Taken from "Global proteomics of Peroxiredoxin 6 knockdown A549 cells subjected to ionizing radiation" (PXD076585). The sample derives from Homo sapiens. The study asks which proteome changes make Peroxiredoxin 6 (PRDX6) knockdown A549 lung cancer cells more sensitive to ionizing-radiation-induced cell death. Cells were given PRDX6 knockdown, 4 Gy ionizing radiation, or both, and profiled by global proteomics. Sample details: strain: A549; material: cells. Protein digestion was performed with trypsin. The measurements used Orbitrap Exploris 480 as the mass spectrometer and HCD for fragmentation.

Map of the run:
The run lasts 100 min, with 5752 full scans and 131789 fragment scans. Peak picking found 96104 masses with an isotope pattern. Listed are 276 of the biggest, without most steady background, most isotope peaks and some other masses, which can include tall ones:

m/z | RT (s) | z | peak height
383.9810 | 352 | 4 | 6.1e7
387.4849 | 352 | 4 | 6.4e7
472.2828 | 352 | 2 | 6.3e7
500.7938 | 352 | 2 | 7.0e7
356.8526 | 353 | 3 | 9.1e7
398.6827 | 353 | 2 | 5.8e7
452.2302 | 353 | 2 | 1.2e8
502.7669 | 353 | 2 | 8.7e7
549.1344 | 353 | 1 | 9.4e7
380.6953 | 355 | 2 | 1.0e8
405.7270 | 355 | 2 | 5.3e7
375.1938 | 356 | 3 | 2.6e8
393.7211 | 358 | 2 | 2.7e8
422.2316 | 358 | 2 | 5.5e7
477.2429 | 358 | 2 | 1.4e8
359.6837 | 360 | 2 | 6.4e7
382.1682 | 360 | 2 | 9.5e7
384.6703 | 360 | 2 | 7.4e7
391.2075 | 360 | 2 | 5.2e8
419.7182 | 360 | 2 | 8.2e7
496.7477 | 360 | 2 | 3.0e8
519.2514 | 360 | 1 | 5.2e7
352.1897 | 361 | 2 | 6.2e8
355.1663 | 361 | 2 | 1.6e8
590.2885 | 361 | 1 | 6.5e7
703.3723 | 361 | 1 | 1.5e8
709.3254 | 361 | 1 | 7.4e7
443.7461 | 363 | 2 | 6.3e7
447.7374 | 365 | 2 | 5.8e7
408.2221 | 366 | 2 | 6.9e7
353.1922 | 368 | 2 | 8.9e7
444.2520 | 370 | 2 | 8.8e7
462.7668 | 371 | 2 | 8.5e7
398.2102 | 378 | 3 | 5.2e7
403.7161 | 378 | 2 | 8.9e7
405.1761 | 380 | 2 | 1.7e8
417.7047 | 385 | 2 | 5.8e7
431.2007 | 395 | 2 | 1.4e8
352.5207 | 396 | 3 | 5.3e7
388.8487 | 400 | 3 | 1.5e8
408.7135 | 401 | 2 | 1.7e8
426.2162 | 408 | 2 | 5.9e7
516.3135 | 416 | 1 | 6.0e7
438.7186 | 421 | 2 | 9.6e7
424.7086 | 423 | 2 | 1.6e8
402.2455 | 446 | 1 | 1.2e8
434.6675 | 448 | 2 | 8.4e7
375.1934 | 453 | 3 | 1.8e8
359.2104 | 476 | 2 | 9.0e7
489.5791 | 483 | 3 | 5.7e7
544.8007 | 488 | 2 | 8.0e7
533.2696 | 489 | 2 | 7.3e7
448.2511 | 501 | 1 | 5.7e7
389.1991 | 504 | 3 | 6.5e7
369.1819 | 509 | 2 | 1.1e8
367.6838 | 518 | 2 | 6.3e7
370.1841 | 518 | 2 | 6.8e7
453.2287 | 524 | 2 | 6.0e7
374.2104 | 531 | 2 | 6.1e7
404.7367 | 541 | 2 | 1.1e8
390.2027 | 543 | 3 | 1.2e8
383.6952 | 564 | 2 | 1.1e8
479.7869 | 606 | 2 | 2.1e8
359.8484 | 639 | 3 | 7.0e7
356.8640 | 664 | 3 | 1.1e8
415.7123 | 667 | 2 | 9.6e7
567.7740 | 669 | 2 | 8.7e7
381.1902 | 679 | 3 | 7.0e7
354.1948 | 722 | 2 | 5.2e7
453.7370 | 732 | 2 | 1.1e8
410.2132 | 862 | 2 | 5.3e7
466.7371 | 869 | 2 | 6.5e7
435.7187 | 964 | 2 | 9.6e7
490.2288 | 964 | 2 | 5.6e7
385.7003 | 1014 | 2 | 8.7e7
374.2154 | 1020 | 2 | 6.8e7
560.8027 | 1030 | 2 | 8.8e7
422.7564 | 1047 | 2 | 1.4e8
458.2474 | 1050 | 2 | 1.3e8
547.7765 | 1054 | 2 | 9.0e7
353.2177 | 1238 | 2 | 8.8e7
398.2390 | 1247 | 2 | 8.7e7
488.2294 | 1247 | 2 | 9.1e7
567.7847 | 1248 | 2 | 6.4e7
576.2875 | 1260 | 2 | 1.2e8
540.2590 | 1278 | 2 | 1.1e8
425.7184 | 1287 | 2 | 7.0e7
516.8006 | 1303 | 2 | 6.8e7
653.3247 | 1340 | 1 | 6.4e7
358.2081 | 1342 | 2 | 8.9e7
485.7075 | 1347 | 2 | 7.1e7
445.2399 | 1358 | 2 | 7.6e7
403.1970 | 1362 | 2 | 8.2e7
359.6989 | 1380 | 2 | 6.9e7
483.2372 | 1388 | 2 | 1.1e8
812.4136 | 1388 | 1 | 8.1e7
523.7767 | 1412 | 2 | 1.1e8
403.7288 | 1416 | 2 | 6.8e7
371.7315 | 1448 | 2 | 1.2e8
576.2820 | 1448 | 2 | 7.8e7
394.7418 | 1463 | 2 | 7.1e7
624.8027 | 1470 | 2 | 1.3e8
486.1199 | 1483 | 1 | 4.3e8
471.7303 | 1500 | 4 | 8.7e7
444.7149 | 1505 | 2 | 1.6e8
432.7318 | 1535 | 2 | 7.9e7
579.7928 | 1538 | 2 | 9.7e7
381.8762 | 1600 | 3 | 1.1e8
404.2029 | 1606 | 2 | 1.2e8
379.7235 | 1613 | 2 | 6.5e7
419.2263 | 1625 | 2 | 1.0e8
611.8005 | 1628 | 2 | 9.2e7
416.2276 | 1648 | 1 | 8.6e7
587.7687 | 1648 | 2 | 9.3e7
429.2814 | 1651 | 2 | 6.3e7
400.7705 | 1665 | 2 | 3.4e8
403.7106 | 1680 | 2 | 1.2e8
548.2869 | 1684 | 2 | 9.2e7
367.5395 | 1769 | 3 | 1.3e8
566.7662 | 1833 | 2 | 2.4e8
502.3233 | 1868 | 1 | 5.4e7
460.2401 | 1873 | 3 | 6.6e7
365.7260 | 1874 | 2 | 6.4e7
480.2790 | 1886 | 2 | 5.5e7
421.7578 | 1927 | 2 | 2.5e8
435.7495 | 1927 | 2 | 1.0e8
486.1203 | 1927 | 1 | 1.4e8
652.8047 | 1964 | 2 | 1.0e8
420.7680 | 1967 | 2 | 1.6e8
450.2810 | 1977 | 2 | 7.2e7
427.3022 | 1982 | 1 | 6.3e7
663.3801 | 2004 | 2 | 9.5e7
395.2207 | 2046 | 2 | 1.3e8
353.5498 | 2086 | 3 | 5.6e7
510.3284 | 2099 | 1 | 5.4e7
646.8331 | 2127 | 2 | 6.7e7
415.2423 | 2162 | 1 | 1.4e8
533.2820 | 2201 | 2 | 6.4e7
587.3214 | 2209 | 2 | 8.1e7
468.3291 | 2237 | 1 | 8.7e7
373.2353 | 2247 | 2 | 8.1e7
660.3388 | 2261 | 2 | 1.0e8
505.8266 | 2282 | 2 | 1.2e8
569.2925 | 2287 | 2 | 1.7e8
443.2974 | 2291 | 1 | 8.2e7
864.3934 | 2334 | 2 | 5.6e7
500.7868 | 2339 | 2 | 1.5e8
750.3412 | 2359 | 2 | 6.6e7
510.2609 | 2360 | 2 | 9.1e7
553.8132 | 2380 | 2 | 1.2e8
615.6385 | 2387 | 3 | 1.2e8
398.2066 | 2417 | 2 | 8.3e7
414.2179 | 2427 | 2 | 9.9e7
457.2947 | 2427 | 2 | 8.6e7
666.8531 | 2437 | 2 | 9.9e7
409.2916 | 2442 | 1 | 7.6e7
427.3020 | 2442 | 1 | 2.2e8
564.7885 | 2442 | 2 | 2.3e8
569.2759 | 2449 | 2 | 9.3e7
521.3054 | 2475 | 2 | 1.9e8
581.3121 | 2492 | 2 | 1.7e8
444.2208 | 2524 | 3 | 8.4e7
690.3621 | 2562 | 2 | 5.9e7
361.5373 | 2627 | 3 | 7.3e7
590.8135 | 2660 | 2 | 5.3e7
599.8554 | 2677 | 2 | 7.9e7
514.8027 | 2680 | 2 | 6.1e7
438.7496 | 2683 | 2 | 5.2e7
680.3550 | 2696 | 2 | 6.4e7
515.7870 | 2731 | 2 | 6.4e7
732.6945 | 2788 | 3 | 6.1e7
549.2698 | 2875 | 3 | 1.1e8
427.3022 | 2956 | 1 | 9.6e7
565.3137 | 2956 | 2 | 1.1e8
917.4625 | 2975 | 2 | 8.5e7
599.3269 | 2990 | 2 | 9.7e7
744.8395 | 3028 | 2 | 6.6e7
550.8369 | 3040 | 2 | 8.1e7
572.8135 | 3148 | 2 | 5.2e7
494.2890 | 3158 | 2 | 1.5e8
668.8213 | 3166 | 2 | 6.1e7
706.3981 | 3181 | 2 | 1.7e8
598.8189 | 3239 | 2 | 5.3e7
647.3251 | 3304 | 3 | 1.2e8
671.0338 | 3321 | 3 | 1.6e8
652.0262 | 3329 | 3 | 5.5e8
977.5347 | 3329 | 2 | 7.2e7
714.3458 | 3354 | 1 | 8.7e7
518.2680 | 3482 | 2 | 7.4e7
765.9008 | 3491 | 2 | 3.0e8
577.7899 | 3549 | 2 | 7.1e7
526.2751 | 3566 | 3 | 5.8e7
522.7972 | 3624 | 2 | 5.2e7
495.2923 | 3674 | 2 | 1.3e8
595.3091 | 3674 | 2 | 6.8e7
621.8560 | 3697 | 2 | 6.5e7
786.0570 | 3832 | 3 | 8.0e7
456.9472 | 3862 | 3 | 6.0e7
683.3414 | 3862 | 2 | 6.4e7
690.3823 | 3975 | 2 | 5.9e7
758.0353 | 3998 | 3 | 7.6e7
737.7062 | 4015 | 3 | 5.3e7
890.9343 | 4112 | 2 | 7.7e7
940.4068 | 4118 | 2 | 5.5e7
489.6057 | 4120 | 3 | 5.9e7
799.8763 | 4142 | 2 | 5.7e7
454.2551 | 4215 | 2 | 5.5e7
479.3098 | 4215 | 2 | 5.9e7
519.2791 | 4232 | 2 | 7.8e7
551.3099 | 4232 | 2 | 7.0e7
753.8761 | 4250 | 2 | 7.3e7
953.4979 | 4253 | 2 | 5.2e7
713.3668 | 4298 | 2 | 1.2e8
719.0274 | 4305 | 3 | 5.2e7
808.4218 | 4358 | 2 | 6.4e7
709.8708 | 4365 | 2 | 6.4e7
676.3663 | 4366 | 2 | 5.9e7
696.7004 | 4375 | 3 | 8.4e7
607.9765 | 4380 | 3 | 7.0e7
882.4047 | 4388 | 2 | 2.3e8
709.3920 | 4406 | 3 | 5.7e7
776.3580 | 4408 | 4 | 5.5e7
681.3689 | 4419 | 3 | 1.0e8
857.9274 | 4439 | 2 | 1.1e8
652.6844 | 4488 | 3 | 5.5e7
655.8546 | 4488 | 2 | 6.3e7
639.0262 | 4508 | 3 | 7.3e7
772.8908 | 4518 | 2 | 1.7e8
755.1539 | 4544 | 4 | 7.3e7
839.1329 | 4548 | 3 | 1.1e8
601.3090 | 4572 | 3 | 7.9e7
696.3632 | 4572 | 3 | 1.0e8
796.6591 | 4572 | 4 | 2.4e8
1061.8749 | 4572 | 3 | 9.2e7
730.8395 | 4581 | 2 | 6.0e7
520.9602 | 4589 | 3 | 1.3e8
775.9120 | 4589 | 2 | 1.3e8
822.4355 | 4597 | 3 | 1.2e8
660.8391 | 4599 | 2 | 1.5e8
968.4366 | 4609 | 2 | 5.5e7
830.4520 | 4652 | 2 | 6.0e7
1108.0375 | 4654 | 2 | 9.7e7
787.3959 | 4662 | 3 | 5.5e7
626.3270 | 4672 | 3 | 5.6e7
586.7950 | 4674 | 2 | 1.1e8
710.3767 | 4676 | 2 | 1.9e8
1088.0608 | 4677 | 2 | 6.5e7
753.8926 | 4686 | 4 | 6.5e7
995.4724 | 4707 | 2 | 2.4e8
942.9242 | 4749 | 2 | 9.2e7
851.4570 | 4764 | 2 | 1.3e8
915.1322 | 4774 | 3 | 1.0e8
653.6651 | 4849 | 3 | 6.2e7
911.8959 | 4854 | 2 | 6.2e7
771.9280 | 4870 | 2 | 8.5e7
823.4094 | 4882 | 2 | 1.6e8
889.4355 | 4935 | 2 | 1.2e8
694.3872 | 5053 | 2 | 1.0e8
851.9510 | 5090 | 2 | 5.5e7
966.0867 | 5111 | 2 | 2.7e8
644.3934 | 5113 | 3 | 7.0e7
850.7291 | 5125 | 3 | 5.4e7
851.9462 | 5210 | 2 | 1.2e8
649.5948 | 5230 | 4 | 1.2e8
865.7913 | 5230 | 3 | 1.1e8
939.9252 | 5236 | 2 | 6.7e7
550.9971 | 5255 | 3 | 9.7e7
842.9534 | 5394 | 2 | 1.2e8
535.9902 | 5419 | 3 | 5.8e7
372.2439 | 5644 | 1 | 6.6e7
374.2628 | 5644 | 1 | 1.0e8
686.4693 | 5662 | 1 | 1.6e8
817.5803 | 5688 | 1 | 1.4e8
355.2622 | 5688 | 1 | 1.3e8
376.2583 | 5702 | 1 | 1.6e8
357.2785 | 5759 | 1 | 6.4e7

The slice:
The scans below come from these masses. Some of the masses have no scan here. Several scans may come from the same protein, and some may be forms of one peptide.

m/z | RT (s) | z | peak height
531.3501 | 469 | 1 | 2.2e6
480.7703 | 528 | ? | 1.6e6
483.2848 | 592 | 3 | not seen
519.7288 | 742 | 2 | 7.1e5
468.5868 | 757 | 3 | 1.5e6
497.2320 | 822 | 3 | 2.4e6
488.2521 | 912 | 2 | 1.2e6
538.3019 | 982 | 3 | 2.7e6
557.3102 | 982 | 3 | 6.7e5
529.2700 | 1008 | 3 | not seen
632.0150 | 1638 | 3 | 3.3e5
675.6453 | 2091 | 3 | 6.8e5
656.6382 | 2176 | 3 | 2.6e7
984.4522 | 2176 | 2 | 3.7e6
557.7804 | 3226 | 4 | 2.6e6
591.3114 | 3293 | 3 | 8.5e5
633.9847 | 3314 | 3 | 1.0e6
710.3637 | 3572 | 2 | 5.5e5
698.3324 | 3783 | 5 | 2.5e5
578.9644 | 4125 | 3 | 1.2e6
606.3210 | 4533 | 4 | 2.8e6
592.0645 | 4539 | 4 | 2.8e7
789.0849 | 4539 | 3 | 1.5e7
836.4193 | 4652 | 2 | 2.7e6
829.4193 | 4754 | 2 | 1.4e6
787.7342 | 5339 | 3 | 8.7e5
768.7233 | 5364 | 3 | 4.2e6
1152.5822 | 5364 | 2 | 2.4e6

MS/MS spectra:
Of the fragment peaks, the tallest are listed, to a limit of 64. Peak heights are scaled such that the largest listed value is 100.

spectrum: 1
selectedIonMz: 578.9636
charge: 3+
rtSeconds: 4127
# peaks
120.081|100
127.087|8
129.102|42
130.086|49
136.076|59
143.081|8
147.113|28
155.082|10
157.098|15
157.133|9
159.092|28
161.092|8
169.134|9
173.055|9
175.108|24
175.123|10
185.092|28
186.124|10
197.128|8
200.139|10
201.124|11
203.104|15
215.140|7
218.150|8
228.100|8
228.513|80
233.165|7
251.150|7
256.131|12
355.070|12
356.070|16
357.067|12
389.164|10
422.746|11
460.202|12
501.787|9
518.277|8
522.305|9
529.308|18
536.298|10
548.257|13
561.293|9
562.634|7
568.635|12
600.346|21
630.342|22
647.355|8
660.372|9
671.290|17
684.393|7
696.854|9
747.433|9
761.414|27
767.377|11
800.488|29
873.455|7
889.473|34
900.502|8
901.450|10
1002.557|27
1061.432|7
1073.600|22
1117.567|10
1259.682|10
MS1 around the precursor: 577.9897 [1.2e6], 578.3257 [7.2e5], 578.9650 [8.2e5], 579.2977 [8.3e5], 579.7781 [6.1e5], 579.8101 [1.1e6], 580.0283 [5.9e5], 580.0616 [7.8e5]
Matched peaks: 159.092 [imm. W] | 175.108 [a2] | 185.092 [b2-H2O] | 203.104 [b2] | 256.131 [b3-H2O] | 389.164 [internal AMW] | 460.202 [internal AAMW] | 501.787 [y8++] | 561.293 [y4] | 630.342 [y10++] | 660.372 [y5] | 761.414 [y6] | 889.473 [y7] | 1002.557 [y8] | 1073.600 [y9] | 1259.682 [y10]
Candidates, best first:
#1 TTAAMWALQTVEKER (0.99)
Source protein: Transmembrane protein 205 (TMEM205, Q6UW68)

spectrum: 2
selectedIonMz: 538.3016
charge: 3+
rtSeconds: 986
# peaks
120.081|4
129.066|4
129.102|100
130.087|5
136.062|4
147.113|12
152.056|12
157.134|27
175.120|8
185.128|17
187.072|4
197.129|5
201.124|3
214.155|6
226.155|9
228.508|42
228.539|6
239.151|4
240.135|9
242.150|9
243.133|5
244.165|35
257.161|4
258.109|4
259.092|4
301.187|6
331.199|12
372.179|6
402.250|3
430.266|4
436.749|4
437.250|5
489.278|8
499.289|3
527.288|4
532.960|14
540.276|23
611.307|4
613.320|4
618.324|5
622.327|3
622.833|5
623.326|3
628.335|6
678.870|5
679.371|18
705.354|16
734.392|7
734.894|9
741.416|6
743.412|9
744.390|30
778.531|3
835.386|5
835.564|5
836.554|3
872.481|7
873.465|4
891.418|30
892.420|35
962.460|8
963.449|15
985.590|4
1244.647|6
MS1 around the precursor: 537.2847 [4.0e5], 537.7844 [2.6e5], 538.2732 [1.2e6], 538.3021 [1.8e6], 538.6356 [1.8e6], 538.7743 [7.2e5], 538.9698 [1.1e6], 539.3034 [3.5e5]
Matched peaks: 129.102 [y1-H2O] | 130.087 [y1-NH3] | 147.113 [y1] | 226.155 [y2-H2O] | 239.151 [b2-H2O] | 240.135 [b2-NH3] | 244.165 [y2] | 257.161 [b2] | 331.199 [y3] | 372.179 [internal IEE] | 430.266 [y4] | 436.749 [y8++] | 499.289 [b4] | 611.307 [b5-NH3] | 613.320 [y11-H2O++] | 622.327 [y11++] | 628.335 [b5] | 678.870 [y12++] | 734.392 [y13-NH3++] | 734.894 [y13-NH3++ 13C] | 741.416 [b6] | 744.390 [y7] | 872.481 [y8]
Candidates, best first:
#1 KQIEELKGQEVSPK (0.99)
Source protein: Ubiquitin carboxyl-terminal hydrolase isozyme L1 (UCHL1, P09936)
Another precursor seems to contribute: LAGESESNLR (2+, m/z 538.27): 175.120 [y1] | 185.128 [b2] | 242.150 [b3] | 402.250 [y3] | 489.278 [y4] | 618.324 [y5] | 705.354 [y6] | 891.418 [y8] | 962.460 [y9]

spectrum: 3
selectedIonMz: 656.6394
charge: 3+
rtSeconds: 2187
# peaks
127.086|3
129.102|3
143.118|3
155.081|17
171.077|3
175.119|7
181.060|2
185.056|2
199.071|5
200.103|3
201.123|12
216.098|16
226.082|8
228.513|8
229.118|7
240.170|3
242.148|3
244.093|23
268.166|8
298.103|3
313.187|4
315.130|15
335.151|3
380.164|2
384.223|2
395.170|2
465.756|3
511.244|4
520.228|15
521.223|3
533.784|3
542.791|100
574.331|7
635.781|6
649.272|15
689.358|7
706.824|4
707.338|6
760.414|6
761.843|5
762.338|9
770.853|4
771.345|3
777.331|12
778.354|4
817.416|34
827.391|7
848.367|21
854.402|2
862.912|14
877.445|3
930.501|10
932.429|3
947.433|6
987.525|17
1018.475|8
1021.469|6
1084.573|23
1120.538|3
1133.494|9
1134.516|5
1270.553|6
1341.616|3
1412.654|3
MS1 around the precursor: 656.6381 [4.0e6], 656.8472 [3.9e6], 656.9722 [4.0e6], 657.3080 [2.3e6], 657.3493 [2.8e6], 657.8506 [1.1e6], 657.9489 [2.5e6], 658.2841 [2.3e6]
Matched peaks: 175.119 [y1] | 200.103 [internal QA] | 216.098 [a2] | 226.082 [b2-H2O] | 242.148 [internal IQ] | 244.093 [b2] | 298.103 [b3-NH3] | 313.187 [internal AIQ] | 315.130 [b3] | 335.151 [y2] | 380.164 [y6-H2O++] | 384.223 [internal AIQA] | 395.170 [internal AAHD] | 511.244 [b10++] | 520.228 [y4] | 635.781 [y11++] | 649.272 [y5] | 706.824 [y13++] | 761.843 [y14-H2O++] | 762.338 [y14-NH3++] | 770.853 [y14++] | 777.331 [y6] | 827.391 [y15++] | 848.367 [y7] | 854.402 [y16-NH3++] | 862.912 [y16++] | 932.429 [b9-H2O] | 947.433 [y8] | 1018.475 [y9] | 1021.469 [b10] | 1120.538 [b11] | 1133.494 [y10] | 1270.553 [y11] | 1412.654 [y13]
Candidates, best first:
#1 NEAIQAAHDAVAQEGQC(cam)R (0.99)
Source protein: Ubiquitin carboxyl-terminal hydrolase isozyme L1 (UCHL1, P09936)

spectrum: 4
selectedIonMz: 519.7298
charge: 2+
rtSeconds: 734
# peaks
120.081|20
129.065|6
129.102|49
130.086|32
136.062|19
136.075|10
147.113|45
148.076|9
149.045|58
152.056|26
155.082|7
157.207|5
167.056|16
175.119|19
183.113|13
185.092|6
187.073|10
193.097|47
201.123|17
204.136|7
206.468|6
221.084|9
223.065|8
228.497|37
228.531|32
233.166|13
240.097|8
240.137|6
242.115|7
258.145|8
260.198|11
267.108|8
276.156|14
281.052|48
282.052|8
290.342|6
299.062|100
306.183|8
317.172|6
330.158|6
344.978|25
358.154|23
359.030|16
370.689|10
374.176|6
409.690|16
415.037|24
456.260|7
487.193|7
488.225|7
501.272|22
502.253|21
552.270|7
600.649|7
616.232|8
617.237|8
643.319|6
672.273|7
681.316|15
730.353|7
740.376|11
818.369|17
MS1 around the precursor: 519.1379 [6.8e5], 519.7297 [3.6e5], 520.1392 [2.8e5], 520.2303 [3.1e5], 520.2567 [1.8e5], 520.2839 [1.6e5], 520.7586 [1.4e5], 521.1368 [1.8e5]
Matched peaks: 120.081 [imm. F] | 129.102 [y1-H2O] | 130.086 [y1-NH3] | 136.075 [imm. Y] | 147.113 [y1] | 193.097 [a1] | 258.145 [y2-H2O] | 276.156 [y2] | 330.158 [a2] | 358.154 [b2] | 409.690 [y6++] | 487.193 [b3] | 552.270 [y4] | 616.232 [b4] | 681.316 [y5] | 818.369 [y6]
Candidates, best first:
#1 (cam)-YHEEFEK (0.90)
Source protein: LIM and SH3 domain protein 1 (LASP1, Q14847)

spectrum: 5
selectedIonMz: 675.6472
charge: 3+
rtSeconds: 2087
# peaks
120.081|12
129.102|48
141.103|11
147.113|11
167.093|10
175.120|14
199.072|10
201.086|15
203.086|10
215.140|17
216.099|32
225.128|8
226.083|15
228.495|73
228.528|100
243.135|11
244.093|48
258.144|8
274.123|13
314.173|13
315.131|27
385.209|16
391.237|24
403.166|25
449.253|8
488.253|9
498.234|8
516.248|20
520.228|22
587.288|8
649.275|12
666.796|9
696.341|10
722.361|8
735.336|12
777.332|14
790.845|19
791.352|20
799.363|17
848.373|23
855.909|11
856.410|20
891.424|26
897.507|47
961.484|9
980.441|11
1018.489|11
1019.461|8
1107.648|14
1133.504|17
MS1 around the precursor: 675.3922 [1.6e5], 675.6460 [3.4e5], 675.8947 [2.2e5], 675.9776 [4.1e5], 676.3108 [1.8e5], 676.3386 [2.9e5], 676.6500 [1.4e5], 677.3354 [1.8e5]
Against scan 3, the neutral mass is about 57.02 Da heavier. Shared peaks include that scan's b3, y1, y4, y5, y6, y7, y9 and y10. Shifted by that mass, divided by the ion's charge: scan 3's y13++ to 735.336, y14++ to 799.363, y15++ to 855.909, y16++ to 891.424.
Matched peaks: 175.120 [y1] | 216.099 [a2] | 226.083 [b2-H2O] | 244.093 [b2] | 314.173 [internal EAI] | 315.131 [b3] | 520.228 [y4] | 649.275 [y5] | 735.336 [y13++] | 777.332 [y6] | 790.845 [y14-NH3++] | 791.352 [y14-NH3++ 13C] | 799.363 [y14++] | 848.373 [y7] | 855.909 [y15++] | 856.410 [y15++ 13C] | 891.424 [y16++] | 1018.489 [y9] | 1133.504 [y10]
Candidates, best first:
#1 NEAIQAAH(cam)DAVAQEGQC(cam)R (0.70)
Source protein: Ubiquitin carboxyl-terminal hydrolase isozyme L1 (UCHL1, P09936), if the peptide is right

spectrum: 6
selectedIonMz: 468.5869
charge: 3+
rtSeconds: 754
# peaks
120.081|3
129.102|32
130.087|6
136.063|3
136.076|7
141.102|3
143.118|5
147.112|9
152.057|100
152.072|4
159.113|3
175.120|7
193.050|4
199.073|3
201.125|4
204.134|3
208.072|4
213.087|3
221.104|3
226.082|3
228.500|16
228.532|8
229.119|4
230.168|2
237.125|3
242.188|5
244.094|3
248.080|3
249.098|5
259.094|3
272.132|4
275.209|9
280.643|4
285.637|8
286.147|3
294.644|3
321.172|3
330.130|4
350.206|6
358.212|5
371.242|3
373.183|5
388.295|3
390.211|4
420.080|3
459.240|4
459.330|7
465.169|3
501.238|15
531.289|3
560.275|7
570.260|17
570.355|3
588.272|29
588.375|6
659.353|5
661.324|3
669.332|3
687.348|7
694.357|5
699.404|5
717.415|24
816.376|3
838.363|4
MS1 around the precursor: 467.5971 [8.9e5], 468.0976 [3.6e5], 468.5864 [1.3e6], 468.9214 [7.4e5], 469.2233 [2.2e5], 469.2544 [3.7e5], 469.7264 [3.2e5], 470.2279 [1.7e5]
Matched peaks: 129.102 [y1-H2O] | 130.087 [y1-NH3] | 147.112 [y1] | 230.168 [y4++] | 275.209 [y2] | 285.637 [b5-H2O++] | 286.147 [b2] | 294.644 [b5++] | 330.130 [internal EEA] | 350.206 [y6-H2O++] | 373.183 [b3] | 388.295 [y3] | 459.330 [y4] | 501.238 [b4] | 560.275 [a5] | 570.260 [b5-H2O] | 570.355 [y5-H2O] | 588.272 [b5] | 588.375 [y5] | 669.332 [b6-H2O] | 687.348 [b6] | 699.404 [y6-H2O] | 717.415 [y6] | 816.376 [b7]
Candidates, best first:
#1 RESQSVEEALKK (0.99)
Source protein: GMP synthase [glutamine-hydrolyzing] (GMPS, P49915)

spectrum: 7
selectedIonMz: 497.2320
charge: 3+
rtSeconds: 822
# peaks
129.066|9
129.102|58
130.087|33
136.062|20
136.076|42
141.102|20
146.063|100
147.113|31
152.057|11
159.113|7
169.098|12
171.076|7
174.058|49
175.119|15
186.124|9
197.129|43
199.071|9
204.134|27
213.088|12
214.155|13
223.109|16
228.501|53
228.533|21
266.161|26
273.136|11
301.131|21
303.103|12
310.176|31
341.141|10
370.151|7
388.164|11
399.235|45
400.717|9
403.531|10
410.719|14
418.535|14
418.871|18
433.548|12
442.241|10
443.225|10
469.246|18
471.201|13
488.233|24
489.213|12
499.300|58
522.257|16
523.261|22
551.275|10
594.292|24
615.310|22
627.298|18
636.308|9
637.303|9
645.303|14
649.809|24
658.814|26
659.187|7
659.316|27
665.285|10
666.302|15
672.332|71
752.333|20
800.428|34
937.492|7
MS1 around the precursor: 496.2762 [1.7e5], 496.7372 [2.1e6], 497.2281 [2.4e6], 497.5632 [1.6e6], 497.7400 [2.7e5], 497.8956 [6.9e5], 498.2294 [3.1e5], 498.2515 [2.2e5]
Matched peaks: none
Candidates, best first: not identified

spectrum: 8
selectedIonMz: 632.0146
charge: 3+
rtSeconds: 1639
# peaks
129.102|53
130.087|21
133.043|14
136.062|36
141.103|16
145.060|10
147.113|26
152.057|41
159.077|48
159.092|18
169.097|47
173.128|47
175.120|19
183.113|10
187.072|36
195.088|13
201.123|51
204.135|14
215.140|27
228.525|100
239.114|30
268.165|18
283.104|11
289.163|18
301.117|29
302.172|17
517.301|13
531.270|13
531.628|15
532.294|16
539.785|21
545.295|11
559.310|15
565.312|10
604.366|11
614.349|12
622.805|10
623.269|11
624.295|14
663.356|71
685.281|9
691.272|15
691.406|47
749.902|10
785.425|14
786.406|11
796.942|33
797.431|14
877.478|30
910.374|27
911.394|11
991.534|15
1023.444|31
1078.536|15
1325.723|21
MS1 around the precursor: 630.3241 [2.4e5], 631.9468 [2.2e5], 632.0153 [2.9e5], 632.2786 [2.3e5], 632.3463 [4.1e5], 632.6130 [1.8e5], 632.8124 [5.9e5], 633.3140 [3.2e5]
Matched peaks: 129.102 [y1-H2O] | 130.087 [y1-NH3] | 147.113 [y1] | 173.128 [a2] | 183.113 [b2-H2O] | 201.123 [b2] | 204.135 [y2] | 268.165 [internal PAV] | 302.172 [b3] | 531.628 [y15+++] | 565.312 [y16+++] | 663.356 [y12++] | 785.425 [y7] | 796.942 [y15++] | 1325.723 [y12]
Candidates, best first:
#1 SLTPAVPVESKPDK(cam)PSGK (0.25)
#2 SLTPAVPVESKPD(cam)KPSGK (0.10)
Source protein: Calpastatin (CAST, P20810), if the peptide is right

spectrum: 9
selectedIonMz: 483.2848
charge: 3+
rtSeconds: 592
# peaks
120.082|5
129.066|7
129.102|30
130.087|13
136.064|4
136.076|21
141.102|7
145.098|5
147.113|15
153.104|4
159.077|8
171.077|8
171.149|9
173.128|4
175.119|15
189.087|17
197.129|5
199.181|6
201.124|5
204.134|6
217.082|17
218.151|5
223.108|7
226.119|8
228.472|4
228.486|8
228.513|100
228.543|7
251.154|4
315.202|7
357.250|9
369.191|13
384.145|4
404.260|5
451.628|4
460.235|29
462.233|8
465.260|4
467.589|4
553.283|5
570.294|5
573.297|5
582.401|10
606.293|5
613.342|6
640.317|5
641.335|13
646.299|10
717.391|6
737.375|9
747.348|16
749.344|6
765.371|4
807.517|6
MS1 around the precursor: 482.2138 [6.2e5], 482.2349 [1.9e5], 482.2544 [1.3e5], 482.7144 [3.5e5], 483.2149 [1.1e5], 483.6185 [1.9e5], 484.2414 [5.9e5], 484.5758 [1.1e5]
Matched peaks: 129.102 [y1-H2O] | 130.087 [y1-NH3] | 147.113 [y1] | 357.250 [y3] | 404.260 [y7++] | 465.260 [b5-H2O] | 553.283 [b6-NH3] | 570.294 [b6] | 582.401 [y5] | 613.342 [a7] | 641.335 [b7] | 807.517 [y7]
Candidates, best first:
#1 RAPASSAPQPKPLK (0.90)
Source protein: Leucine-rich repeat-containing protein 41 (LRRC41, Q15345)

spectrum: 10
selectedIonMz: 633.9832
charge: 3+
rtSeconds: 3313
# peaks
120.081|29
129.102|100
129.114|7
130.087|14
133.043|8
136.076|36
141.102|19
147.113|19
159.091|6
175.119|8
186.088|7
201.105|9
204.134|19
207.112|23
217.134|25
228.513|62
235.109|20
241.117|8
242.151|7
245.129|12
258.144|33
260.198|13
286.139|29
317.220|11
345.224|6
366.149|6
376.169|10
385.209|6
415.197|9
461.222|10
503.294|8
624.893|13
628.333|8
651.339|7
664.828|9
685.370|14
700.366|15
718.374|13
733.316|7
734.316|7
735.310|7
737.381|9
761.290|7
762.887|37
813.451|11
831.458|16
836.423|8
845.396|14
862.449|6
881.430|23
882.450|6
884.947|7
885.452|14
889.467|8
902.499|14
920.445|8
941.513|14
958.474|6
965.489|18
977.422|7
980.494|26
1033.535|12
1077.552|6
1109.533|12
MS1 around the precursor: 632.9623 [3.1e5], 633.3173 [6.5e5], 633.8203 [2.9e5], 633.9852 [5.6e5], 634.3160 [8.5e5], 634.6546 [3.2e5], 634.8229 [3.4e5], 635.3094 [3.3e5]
Matched peaks: 120.081 [imm. F] | 129.102 [y1-H2O] | 130.087 [y1-NH3] | 147.113 [y1] | 201.105 [a2] | 260.198 [y2] | 376.169 [b3] | 664.828 [y12++] | 762.887 [y14++] | 836.423 [y15++] | 862.449 [y7] | 884.947 [y16++] | 1077.552 [y10]
Candidates, best first:
#1 MPFPVNHGASSED(cam)TLLK (0.35)
#2 MPFPVNHGASSE(cam)DTLLK (0.35)
Source protein: Ubiquitin carboxyl-terminal hydrolase isozyme L1 (UCHL1, P09936), if the peptide is right

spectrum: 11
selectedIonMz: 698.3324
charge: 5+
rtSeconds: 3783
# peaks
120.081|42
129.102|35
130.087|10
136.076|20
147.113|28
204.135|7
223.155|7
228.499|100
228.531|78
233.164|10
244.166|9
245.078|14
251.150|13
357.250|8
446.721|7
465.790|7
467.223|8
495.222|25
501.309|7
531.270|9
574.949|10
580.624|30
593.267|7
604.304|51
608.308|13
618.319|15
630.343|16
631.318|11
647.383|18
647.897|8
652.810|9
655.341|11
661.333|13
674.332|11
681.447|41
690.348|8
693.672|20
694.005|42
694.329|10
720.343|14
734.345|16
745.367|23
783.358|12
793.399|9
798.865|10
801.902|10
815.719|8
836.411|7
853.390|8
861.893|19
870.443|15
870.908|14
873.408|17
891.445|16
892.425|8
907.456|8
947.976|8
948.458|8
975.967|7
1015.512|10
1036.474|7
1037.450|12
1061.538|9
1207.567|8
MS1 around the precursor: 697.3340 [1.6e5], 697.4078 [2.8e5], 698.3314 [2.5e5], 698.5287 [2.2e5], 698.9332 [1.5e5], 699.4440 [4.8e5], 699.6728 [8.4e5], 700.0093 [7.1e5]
Matched peaks: 120.081 [imm. F] | 129.102 [y1-H2O] | 130.087 [y1-NH3] | 136.076 [imm. Y] | 147.113 [y1] | 223.155 [a2] | 251.150 [b2] | 467.223 [b4] | 495.222 [y8-NH3++] | 783.358 [b7] | 815.719 [y19+++] | 873.408 [y7-H2O] | 891.445 [y7] | 947.976 [y15++] | 1061.538 [y17++]
Candidates, best first:
#1 HISEGC(cam)VFIYC(cam)QVGEKPYWKDPNN(deam)DFRK (0.15)
#2 HISEGC(cam)VFIYC(cam)QVGEKPYWKDPN(deam)NDFRK (0.15)
Source protein: Thioredoxin domain-containing protein 17 (TXNDC17, Q9BRA2), if the peptide is right

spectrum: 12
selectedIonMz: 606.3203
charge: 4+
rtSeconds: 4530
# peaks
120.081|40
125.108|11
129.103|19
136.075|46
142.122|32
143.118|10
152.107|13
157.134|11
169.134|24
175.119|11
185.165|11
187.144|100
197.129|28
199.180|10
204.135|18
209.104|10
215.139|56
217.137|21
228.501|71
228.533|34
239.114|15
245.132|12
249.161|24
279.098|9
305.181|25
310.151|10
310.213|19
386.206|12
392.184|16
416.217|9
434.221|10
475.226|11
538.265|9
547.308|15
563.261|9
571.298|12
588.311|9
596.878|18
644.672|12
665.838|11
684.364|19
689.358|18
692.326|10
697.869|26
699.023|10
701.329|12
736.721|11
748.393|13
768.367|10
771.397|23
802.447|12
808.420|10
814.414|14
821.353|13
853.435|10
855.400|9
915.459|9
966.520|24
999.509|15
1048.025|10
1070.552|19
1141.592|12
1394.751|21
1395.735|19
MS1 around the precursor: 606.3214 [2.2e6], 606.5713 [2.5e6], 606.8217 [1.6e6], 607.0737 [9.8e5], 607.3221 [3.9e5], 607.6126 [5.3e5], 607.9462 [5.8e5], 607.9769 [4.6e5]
Matched peaks: none
Candidates, best first: unassigned

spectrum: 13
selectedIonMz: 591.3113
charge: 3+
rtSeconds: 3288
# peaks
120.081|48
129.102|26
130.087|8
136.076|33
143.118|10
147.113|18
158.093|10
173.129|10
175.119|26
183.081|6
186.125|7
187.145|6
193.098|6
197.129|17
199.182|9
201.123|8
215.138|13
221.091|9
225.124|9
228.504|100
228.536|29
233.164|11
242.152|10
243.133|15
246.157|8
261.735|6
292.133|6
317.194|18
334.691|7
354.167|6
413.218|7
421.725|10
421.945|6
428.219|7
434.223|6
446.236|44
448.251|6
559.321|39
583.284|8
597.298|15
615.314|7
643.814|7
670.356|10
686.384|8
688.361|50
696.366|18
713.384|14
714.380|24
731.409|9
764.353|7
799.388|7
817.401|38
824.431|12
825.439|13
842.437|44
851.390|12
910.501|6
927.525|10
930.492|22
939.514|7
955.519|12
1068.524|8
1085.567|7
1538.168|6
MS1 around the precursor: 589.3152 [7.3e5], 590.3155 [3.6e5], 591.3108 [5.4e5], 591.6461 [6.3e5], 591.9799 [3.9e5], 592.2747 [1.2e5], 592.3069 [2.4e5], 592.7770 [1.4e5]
Matched peaks: 158.093 [y1-NH3] | 173.129 [internal SL-CO] | 175.119 [y1] | 201.123 [internal SL] | 215.138 [internal LE-CO] | 225.124 [internal LE-H2O] | 242.152 [internal QL] | 243.133 [internal LE] | 246.157 [y2] | 317.194 [y3] | 421.725 [b7++] | 446.236 [y4] | 559.321 [y5] | 597.298 [b5-H2O] | 615.314 [b5] | 670.356 [y6-H2O] | 686.384 [a6] | 688.361 [y6] | 696.366 [b6-H2O] | 714.380 [b6] | 799.388 [y7-H2O] | 817.401 [y7] | 824.431 [b7-H2O] | 842.437 [b7] | 927.525 [a8] | 930.492 [y8] | 955.519 [b8]
Candidates, best first:
#1 ESLREVQLEELEAAR (0.98)
Source protein: Galactokinase (GALK1, P51570)

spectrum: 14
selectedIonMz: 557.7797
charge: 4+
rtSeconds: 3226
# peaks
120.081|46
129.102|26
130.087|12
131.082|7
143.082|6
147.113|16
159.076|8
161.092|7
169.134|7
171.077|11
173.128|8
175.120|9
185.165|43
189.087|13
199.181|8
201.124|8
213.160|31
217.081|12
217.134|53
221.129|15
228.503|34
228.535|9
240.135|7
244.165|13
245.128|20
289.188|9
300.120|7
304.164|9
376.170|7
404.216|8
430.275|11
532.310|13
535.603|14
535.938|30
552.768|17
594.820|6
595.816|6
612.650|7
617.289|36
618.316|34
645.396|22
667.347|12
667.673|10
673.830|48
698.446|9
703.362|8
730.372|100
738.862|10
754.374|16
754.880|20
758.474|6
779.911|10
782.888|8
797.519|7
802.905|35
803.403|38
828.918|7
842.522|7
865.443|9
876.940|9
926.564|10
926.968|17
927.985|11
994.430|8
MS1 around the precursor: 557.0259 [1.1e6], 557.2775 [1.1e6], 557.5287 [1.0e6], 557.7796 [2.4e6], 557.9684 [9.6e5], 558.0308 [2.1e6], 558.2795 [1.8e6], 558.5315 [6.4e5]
Matched peaks: 120.081 [imm. F] | 129.102 [y1-H2O] | 130.087 [y1-NH3] | 147.113 [y1] | 201.124 [y2-NH3] | 289.188 [y3] | 376.170 [b3] | 404.216 [y4] | 430.275 [y8++] | 532.310 [y5] | 595.816 [y11++] | 618.316 [y18+++] | 645.396 [y6] | 667.347 [y19+++] | 703.362 [y14++] | 758.474 [y7] | 828.918 [y16++] | 926.968 [y18++]
Candidates, best first:
#1 MPFPVNHGASSEDTLLKDAAK (0.99)
Source protein: Ubiquitin carboxyl-terminal hydrolase isozyme L1 (UCHL1, P09936)

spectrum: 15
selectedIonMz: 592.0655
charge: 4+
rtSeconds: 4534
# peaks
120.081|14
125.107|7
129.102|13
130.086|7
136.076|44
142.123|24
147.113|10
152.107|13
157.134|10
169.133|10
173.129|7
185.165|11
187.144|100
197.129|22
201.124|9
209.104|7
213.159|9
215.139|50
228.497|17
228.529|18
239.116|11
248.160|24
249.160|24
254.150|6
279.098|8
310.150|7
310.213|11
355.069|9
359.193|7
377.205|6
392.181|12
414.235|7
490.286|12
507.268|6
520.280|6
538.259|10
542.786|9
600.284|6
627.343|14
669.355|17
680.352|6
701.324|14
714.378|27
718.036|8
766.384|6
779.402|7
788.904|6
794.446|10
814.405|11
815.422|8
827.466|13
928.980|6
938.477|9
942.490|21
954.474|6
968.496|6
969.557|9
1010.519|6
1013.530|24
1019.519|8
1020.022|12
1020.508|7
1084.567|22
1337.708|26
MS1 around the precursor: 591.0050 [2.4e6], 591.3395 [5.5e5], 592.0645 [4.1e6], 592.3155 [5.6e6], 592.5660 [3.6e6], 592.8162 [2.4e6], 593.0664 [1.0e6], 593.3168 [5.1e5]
Matched peaks: 129.102 [y1-H2O] | 130.086 [y1-NH3] | 136.076 [imm. Y] | 147.113 [y1] | 173.129 [internal LS-CO] | 187.144 [a2] | 197.129 [b2-H2O] | 201.124 [internal LS] | 209.104 [internal AH] | 215.139 [b2] | 239.116 [internal HT] | 248.160 [y2] | 254.150 [internal PGV] | 279.098 [internal YD] | 310.150 [internal AHT] | 310.213 [b3-H2O] | 359.193 [y3-H2O] | 377.205 [y3] | 392.181 [internal LYD] | 414.235 [y7++] | 490.286 [y4] | 507.268 [y9++] | 542.786 [y10++] | 627.343 [y5] | 669.355 [y13++] | 714.378 [y6] | 779.402 [y15-H2O++] | 815.422 [y16-NH3++] | 827.466 [y7] | 928.980 [y18-H2O++] | 938.477 [b18++] | 942.490 [y8] | 1010.519 [b9-H2O] | 1013.530 [y9] | 1019.519 [y19++] | 1020.022 [y19++ 13C] | 1084.567 [y10] | 1337.708 [y13]
Candidates, best first:
#1 LTLYDIAHTPGVAADLSHIETK (0.99)
Source protein: Malate dehydrogenase, mitochondrial (MDH2, P40926)

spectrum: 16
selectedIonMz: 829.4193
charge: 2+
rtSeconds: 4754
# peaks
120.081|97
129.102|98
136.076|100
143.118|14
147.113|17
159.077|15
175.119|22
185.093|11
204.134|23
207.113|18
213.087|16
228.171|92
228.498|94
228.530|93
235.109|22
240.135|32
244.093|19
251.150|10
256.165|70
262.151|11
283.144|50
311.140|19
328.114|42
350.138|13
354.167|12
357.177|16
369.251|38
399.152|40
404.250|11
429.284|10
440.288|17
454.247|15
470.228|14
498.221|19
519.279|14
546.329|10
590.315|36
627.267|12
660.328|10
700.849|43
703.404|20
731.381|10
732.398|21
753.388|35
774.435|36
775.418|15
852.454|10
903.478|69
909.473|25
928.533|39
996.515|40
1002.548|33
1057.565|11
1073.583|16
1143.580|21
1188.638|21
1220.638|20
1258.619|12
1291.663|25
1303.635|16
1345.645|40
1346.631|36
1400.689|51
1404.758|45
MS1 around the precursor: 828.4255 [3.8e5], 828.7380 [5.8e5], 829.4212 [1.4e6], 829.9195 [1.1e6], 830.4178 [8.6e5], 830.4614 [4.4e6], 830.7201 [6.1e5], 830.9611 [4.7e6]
Matched peaks: 129.102 [y1-H2O] | 147.113 [y1] | 159.077 [b2] | 204.134 [y2] | 240.135 [b3-H2O] | 256.165 [internal ALA] | 328.114 [internal PDD] | 399.152 [internal PDDA] | 404.250 [y4] | 470.228 [b5] | 498.221 [internal PDDAV] | 519.279 [y5] | 590.315 [y6] | 627.267 [internal PDDAVE] | 700.849 [y14++] | 703.404 [y7] | 774.435 [y8] | 903.478 [y9] | 1002.548 [y10] | 1073.583 [y11] | 1303.635 [y13] | 1400.689 [y14]
Candidates, best first:
#1 GTVPDDAVEALADSLGK (0.99)
Source protein: Calpastatin (CAST, P20810)

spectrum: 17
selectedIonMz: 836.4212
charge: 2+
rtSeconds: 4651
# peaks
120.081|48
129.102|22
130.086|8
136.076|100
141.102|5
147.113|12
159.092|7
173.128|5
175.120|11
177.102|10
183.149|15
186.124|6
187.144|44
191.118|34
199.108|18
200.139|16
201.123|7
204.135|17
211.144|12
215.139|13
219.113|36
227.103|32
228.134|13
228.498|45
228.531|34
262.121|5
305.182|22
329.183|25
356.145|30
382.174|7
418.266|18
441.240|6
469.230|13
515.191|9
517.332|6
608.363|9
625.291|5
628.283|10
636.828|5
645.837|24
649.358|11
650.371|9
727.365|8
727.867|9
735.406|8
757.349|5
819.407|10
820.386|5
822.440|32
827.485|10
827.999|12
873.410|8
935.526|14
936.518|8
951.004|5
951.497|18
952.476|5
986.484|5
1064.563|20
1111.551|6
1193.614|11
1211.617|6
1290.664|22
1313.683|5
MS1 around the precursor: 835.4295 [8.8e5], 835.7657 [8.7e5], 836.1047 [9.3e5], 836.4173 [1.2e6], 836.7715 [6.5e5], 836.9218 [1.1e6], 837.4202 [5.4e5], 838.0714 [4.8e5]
Matched peaks: none
Candidates, best first: not identified

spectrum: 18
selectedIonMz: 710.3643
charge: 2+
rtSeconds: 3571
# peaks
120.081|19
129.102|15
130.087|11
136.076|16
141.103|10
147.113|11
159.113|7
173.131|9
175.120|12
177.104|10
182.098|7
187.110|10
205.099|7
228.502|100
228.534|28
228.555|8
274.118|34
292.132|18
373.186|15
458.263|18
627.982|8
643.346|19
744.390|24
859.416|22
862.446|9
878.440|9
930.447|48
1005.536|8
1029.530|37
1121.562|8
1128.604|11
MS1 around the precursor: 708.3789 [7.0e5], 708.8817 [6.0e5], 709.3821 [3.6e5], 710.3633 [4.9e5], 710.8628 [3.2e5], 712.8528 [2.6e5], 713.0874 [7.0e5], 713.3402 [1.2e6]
Matched peaks: 120.081 [imm. F] | 159.113 [internal SV-CO] | 175.120 [y1] | 177.104 [a2] | 187.110 [internal SV] | 205.099 [b2] | 274.118 [b3-H2O] | 292.132 [b3] | 373.186 [b4-H2O] | 643.346 [y5] | 744.390 [y6] | 859.416 [y7] | 930.447 [y8] | 1029.530 [y9] | 1128.604 [y10]
Candidates, best first:
#1 GFSVVADTPELQ(deam)R (0.95)
Source protein: LIM and SH3 domain protein 1 (LASP1, Q14847)

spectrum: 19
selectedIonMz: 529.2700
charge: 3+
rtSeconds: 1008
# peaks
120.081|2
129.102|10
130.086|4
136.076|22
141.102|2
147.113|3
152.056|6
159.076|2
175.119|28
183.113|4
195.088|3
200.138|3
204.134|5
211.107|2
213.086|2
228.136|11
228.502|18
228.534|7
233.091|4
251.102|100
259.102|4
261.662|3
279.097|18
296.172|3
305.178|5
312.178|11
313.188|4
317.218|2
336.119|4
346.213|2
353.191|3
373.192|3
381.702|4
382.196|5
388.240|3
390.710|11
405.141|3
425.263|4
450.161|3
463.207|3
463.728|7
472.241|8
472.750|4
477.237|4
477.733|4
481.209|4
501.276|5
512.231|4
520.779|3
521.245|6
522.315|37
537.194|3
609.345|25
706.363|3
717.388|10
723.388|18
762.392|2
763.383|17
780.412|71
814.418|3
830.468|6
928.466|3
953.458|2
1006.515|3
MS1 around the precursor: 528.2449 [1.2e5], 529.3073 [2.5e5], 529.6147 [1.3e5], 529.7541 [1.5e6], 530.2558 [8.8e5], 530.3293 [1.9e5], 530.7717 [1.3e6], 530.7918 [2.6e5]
Matched peaks: 136.076 [imm. Y] | 175.119 [y1] | 251.102 [internal DY-CO] | 259.102 [internal GNS] | 261.662 [y4++] | 279.097 [internal DY] | 296.172 [y5-H2O++] | 305.178 [y5++] | 312.178 [y2] | 336.119 [internal DYG] | 353.191 [y6-H2O++] | 381.702 [y7-H2O++] | 382.196 [y7-NH3++] | 390.710 [y7++] | 425.263 [y3] | 450.161 [internal DYGN] | 463.728 [y8-NH3++] | 472.241 [y8++] | 521.245 [y9-NH3++] | 522.315 [y4] | 609.345 [y5] | 723.388 [y6] | 763.383 [y7-NH3] | 780.412 [y7]
Candidates, best first:
#1 QGLTKDYGNSPLHR (0.99)
Source protein: Polypyrimidine tract-binding protein 1 (PTBP1, P26599)

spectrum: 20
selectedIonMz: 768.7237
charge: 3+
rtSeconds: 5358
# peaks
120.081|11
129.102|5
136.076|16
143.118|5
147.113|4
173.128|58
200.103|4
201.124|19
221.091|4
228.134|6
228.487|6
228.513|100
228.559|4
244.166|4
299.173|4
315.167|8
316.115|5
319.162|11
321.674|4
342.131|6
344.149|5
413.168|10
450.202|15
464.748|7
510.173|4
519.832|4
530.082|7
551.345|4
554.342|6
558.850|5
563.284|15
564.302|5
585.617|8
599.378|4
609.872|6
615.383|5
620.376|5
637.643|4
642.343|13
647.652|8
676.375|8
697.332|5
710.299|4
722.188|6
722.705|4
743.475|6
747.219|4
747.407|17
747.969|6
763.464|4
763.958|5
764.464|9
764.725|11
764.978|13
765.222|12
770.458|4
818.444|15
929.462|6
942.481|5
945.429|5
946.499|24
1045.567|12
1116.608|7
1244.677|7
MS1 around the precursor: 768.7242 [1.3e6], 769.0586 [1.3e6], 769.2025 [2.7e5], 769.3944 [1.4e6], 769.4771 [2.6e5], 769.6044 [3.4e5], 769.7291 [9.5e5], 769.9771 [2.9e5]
Matched peaks: 129.102 [y1-H2O] | 136.076 [imm. Y] | 147.113 [y1] | 173.128 [a2] | 200.103 [internal QA] | 201.124 [b2] | 221.091 [internal YG] | 228.134 [internal IN] | 299.173 [internal AVQ] | 315.167 [b3] | 316.115 [internal DEA] | 319.162 [y3] | 342.131 [internal PDE] | 413.168 [internal PDEA] | 450.202 [y4] | 464.748 [y9-H2O++] | 563.284 [y5] | 676.375 [y6] | 710.299 [b7-NH3] | 747.407 [y7] | 818.444 [y8] | 929.462 [y9-NH3] | 946.499 [y9] | 1045.567 [y10] | 1116.608 [y11] | 1244.677 [y13]
Candidates, best first:
#1 SINPDEAVAYGAAVQAAILMGDK (0.99)
Source protein: Heat shock 70 kDa protein 1A (HSPA1A, P0DMV8) (or a close relative)

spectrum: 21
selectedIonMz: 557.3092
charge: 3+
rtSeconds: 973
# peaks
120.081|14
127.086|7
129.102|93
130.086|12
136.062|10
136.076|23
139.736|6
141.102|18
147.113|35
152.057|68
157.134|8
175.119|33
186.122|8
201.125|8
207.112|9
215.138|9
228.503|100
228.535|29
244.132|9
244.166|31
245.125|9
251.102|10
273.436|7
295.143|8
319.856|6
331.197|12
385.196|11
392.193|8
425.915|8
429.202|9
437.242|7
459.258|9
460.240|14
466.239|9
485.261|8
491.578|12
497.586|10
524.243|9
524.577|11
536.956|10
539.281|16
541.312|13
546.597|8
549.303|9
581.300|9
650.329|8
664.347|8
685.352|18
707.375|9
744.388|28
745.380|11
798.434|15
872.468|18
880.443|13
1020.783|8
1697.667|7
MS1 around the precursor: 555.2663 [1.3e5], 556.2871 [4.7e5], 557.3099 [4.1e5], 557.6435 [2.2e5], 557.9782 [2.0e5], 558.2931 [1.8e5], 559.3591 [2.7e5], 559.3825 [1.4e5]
Matched peaks: 129.102 [y1-H2O] | 130.086 [y1-NH3] | 147.113 [y1] | 244.166 [y2] | 331.197 [y3] | 485.261 [internal IEEL] | 539.281 [b4-NH3] | 685.352 [b5] | 744.388 [y7] | 798.434 [b6]
Candidates, best first:
#1 K(cam)QIEELKGQEVSPK (0.35)
#2 (cam)-KQIEELKGQEVSPK (0.20)
#3 KQIE(cam)ELKGQEVSPK (0.15)
Source protein: Ubiquitin carboxyl-terminal hydrolase isozyme L1 (UCHL1, P09936), if the peptide is right

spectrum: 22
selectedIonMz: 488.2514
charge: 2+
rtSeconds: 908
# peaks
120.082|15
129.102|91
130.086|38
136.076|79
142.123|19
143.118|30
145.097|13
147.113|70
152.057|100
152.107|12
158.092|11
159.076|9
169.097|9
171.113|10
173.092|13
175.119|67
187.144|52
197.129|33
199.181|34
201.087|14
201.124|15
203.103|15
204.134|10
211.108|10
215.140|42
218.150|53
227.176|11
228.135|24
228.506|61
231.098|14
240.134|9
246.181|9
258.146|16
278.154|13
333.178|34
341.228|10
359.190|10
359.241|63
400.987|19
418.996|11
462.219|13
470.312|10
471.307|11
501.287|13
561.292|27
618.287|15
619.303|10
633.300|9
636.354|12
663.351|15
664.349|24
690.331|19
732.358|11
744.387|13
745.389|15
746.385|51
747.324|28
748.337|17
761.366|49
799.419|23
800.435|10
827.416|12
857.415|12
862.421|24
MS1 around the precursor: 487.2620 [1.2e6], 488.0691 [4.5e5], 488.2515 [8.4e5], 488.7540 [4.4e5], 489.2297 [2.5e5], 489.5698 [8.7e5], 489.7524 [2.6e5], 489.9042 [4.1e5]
Matched peaks: 129.102 [y1-H2O] | 130.086 [y1-NH3] | 147.113 [y1] | 187.144 [a2] | 197.129 [b2-H2O] | 201.124 [y2-NH3] | 215.140 [b2] | 218.150 [y2] | 333.178 [y3] | 462.219 [y4] | 561.292 [y5] | 690.331 [y6] | 761.366 [y7] | 862.421 [y8]
Candidates, best first:
#1 LTAEVEN(deam)AK (0.99)
Source protein: Keratin, type II cuticular Hb1 (KRT81, Q14533) (or a close relative), a common contaminant

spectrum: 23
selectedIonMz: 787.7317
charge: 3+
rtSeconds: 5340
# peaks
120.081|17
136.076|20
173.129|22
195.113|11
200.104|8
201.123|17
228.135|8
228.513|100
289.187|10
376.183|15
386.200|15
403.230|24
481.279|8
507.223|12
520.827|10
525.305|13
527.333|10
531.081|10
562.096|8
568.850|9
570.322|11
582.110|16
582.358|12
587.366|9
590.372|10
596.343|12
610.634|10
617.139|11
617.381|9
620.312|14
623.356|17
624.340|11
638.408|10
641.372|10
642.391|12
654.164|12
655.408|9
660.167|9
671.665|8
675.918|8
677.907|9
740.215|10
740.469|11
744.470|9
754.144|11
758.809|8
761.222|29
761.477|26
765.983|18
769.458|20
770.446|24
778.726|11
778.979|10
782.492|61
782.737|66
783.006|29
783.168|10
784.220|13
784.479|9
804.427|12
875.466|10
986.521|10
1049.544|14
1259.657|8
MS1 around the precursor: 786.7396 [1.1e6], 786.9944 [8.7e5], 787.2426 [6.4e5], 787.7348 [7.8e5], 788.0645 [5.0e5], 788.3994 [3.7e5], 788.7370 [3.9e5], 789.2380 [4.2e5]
Matched peaks: 136.076 [imm. Y] | 173.129 [a2] | 201.123 [b2] | 376.183 [y3] | 507.223 [y4] | 620.312 [y5] | 804.427 [y7] | 875.466 [y8]
Candidates, best first:
#1 SINPDEAVAYGAAVQAAILMGD(cam)K (0.30)
#2 SINPDEAVAYGAAVQAAILMGDK(cam) (0.05)
Source protein: Heat shock 70 kDa protein 1A (HSPA1A, P0DMV8) (or a close relative), if the peptide is right

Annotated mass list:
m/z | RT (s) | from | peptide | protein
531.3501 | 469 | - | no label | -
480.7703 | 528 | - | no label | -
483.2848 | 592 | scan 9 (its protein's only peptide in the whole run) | RAPASSAPQPKPLK | LRRC41 (rests on one peptide)
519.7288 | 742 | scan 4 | (cam)-YHEEFEK | LASP1
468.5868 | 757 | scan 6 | RESQSVEEALKK | GMPS
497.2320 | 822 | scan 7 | no label | -
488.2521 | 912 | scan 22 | LTAEVEN(deam)AK | KRT81 (or a close relative), a contaminant
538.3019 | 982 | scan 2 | KQIEELKGQEVSPK | UCHL1
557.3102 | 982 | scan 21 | K(cam)QIEELKGQEVSPK (only a guess) | UCHL1, if the peptide is right
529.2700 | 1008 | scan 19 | QGLTKDYGNSPLHR | PTBP1
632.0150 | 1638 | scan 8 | SLTPAVPVESKPDK(cam)PSGK (only a guess) | CAST, if the peptide is right
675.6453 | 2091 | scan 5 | NEAIQAAH(cam)DAVAQEGQC(cam)R (uncertain) | UCHL1, if the peptide is right
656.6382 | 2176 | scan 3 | NEAIQAAHDAVAQEGQC(cam)R | UCHL1
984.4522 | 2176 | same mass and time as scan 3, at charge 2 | NEAIQAAHDAVAQEGQC(cam)R | UCHL1
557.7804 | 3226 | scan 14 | MPFPVNHGASSEDTLLKDAAK | UCHL1
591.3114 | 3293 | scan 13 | ESLREVQLEELEAAR | GALK1
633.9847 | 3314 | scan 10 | MPFPVNHGASSED(cam)TLLK (only a guess) | UCHL1, if the peptide is right
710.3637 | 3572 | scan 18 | GFSVVADTPELQ(deam)R | LASP1
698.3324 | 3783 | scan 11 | HISEGC(cam)VFIYC(cam)QVGEKPYWKDPNN(deam)DFRK (only a guess) | TXNDC17, if the peptide is right
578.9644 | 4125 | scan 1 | TTAAMWALQTVEKER | TMEM205
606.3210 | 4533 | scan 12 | no label | -
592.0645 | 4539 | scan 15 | LTLYDIAHTPGVAADLSHIETK | MDH2
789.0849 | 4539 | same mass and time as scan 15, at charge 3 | LTLYDIAHTPGVAADLSHIETK | MDH2
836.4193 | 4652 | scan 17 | no label | -
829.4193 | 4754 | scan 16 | GTVPDDAVEALADSLGK | CAST
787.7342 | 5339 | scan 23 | SINPDEAVAYGAAVQAAILMGD(cam)K (only a guess) | HSPA1A (or a close relative), if the peptide is right
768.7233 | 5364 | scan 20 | SINPDEAVAYGAAVQAAILMGDK | HSPA1A (or a close relative)
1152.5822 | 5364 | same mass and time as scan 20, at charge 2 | SINPDEAVAYGAAVQAAILMGDK | HSPA1A (or a close relative)

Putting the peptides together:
- Scans 2, 3 and 14: 3 peptides of Ubiquitin carboxyl-terminal hydrolase isozyme L1 (UCHL1, P09936). These scans cover residues 65-78, 136-153 and 179-199 of its 223 residues. Scans 5, 10 and 21 may belong here too.
- Scans 4 and 18: 2 peptides of LIM and SH3 domain protein 1 (LASP1, Q14847). These scans cover residues 97-109 and 122-128 of its 261 residues.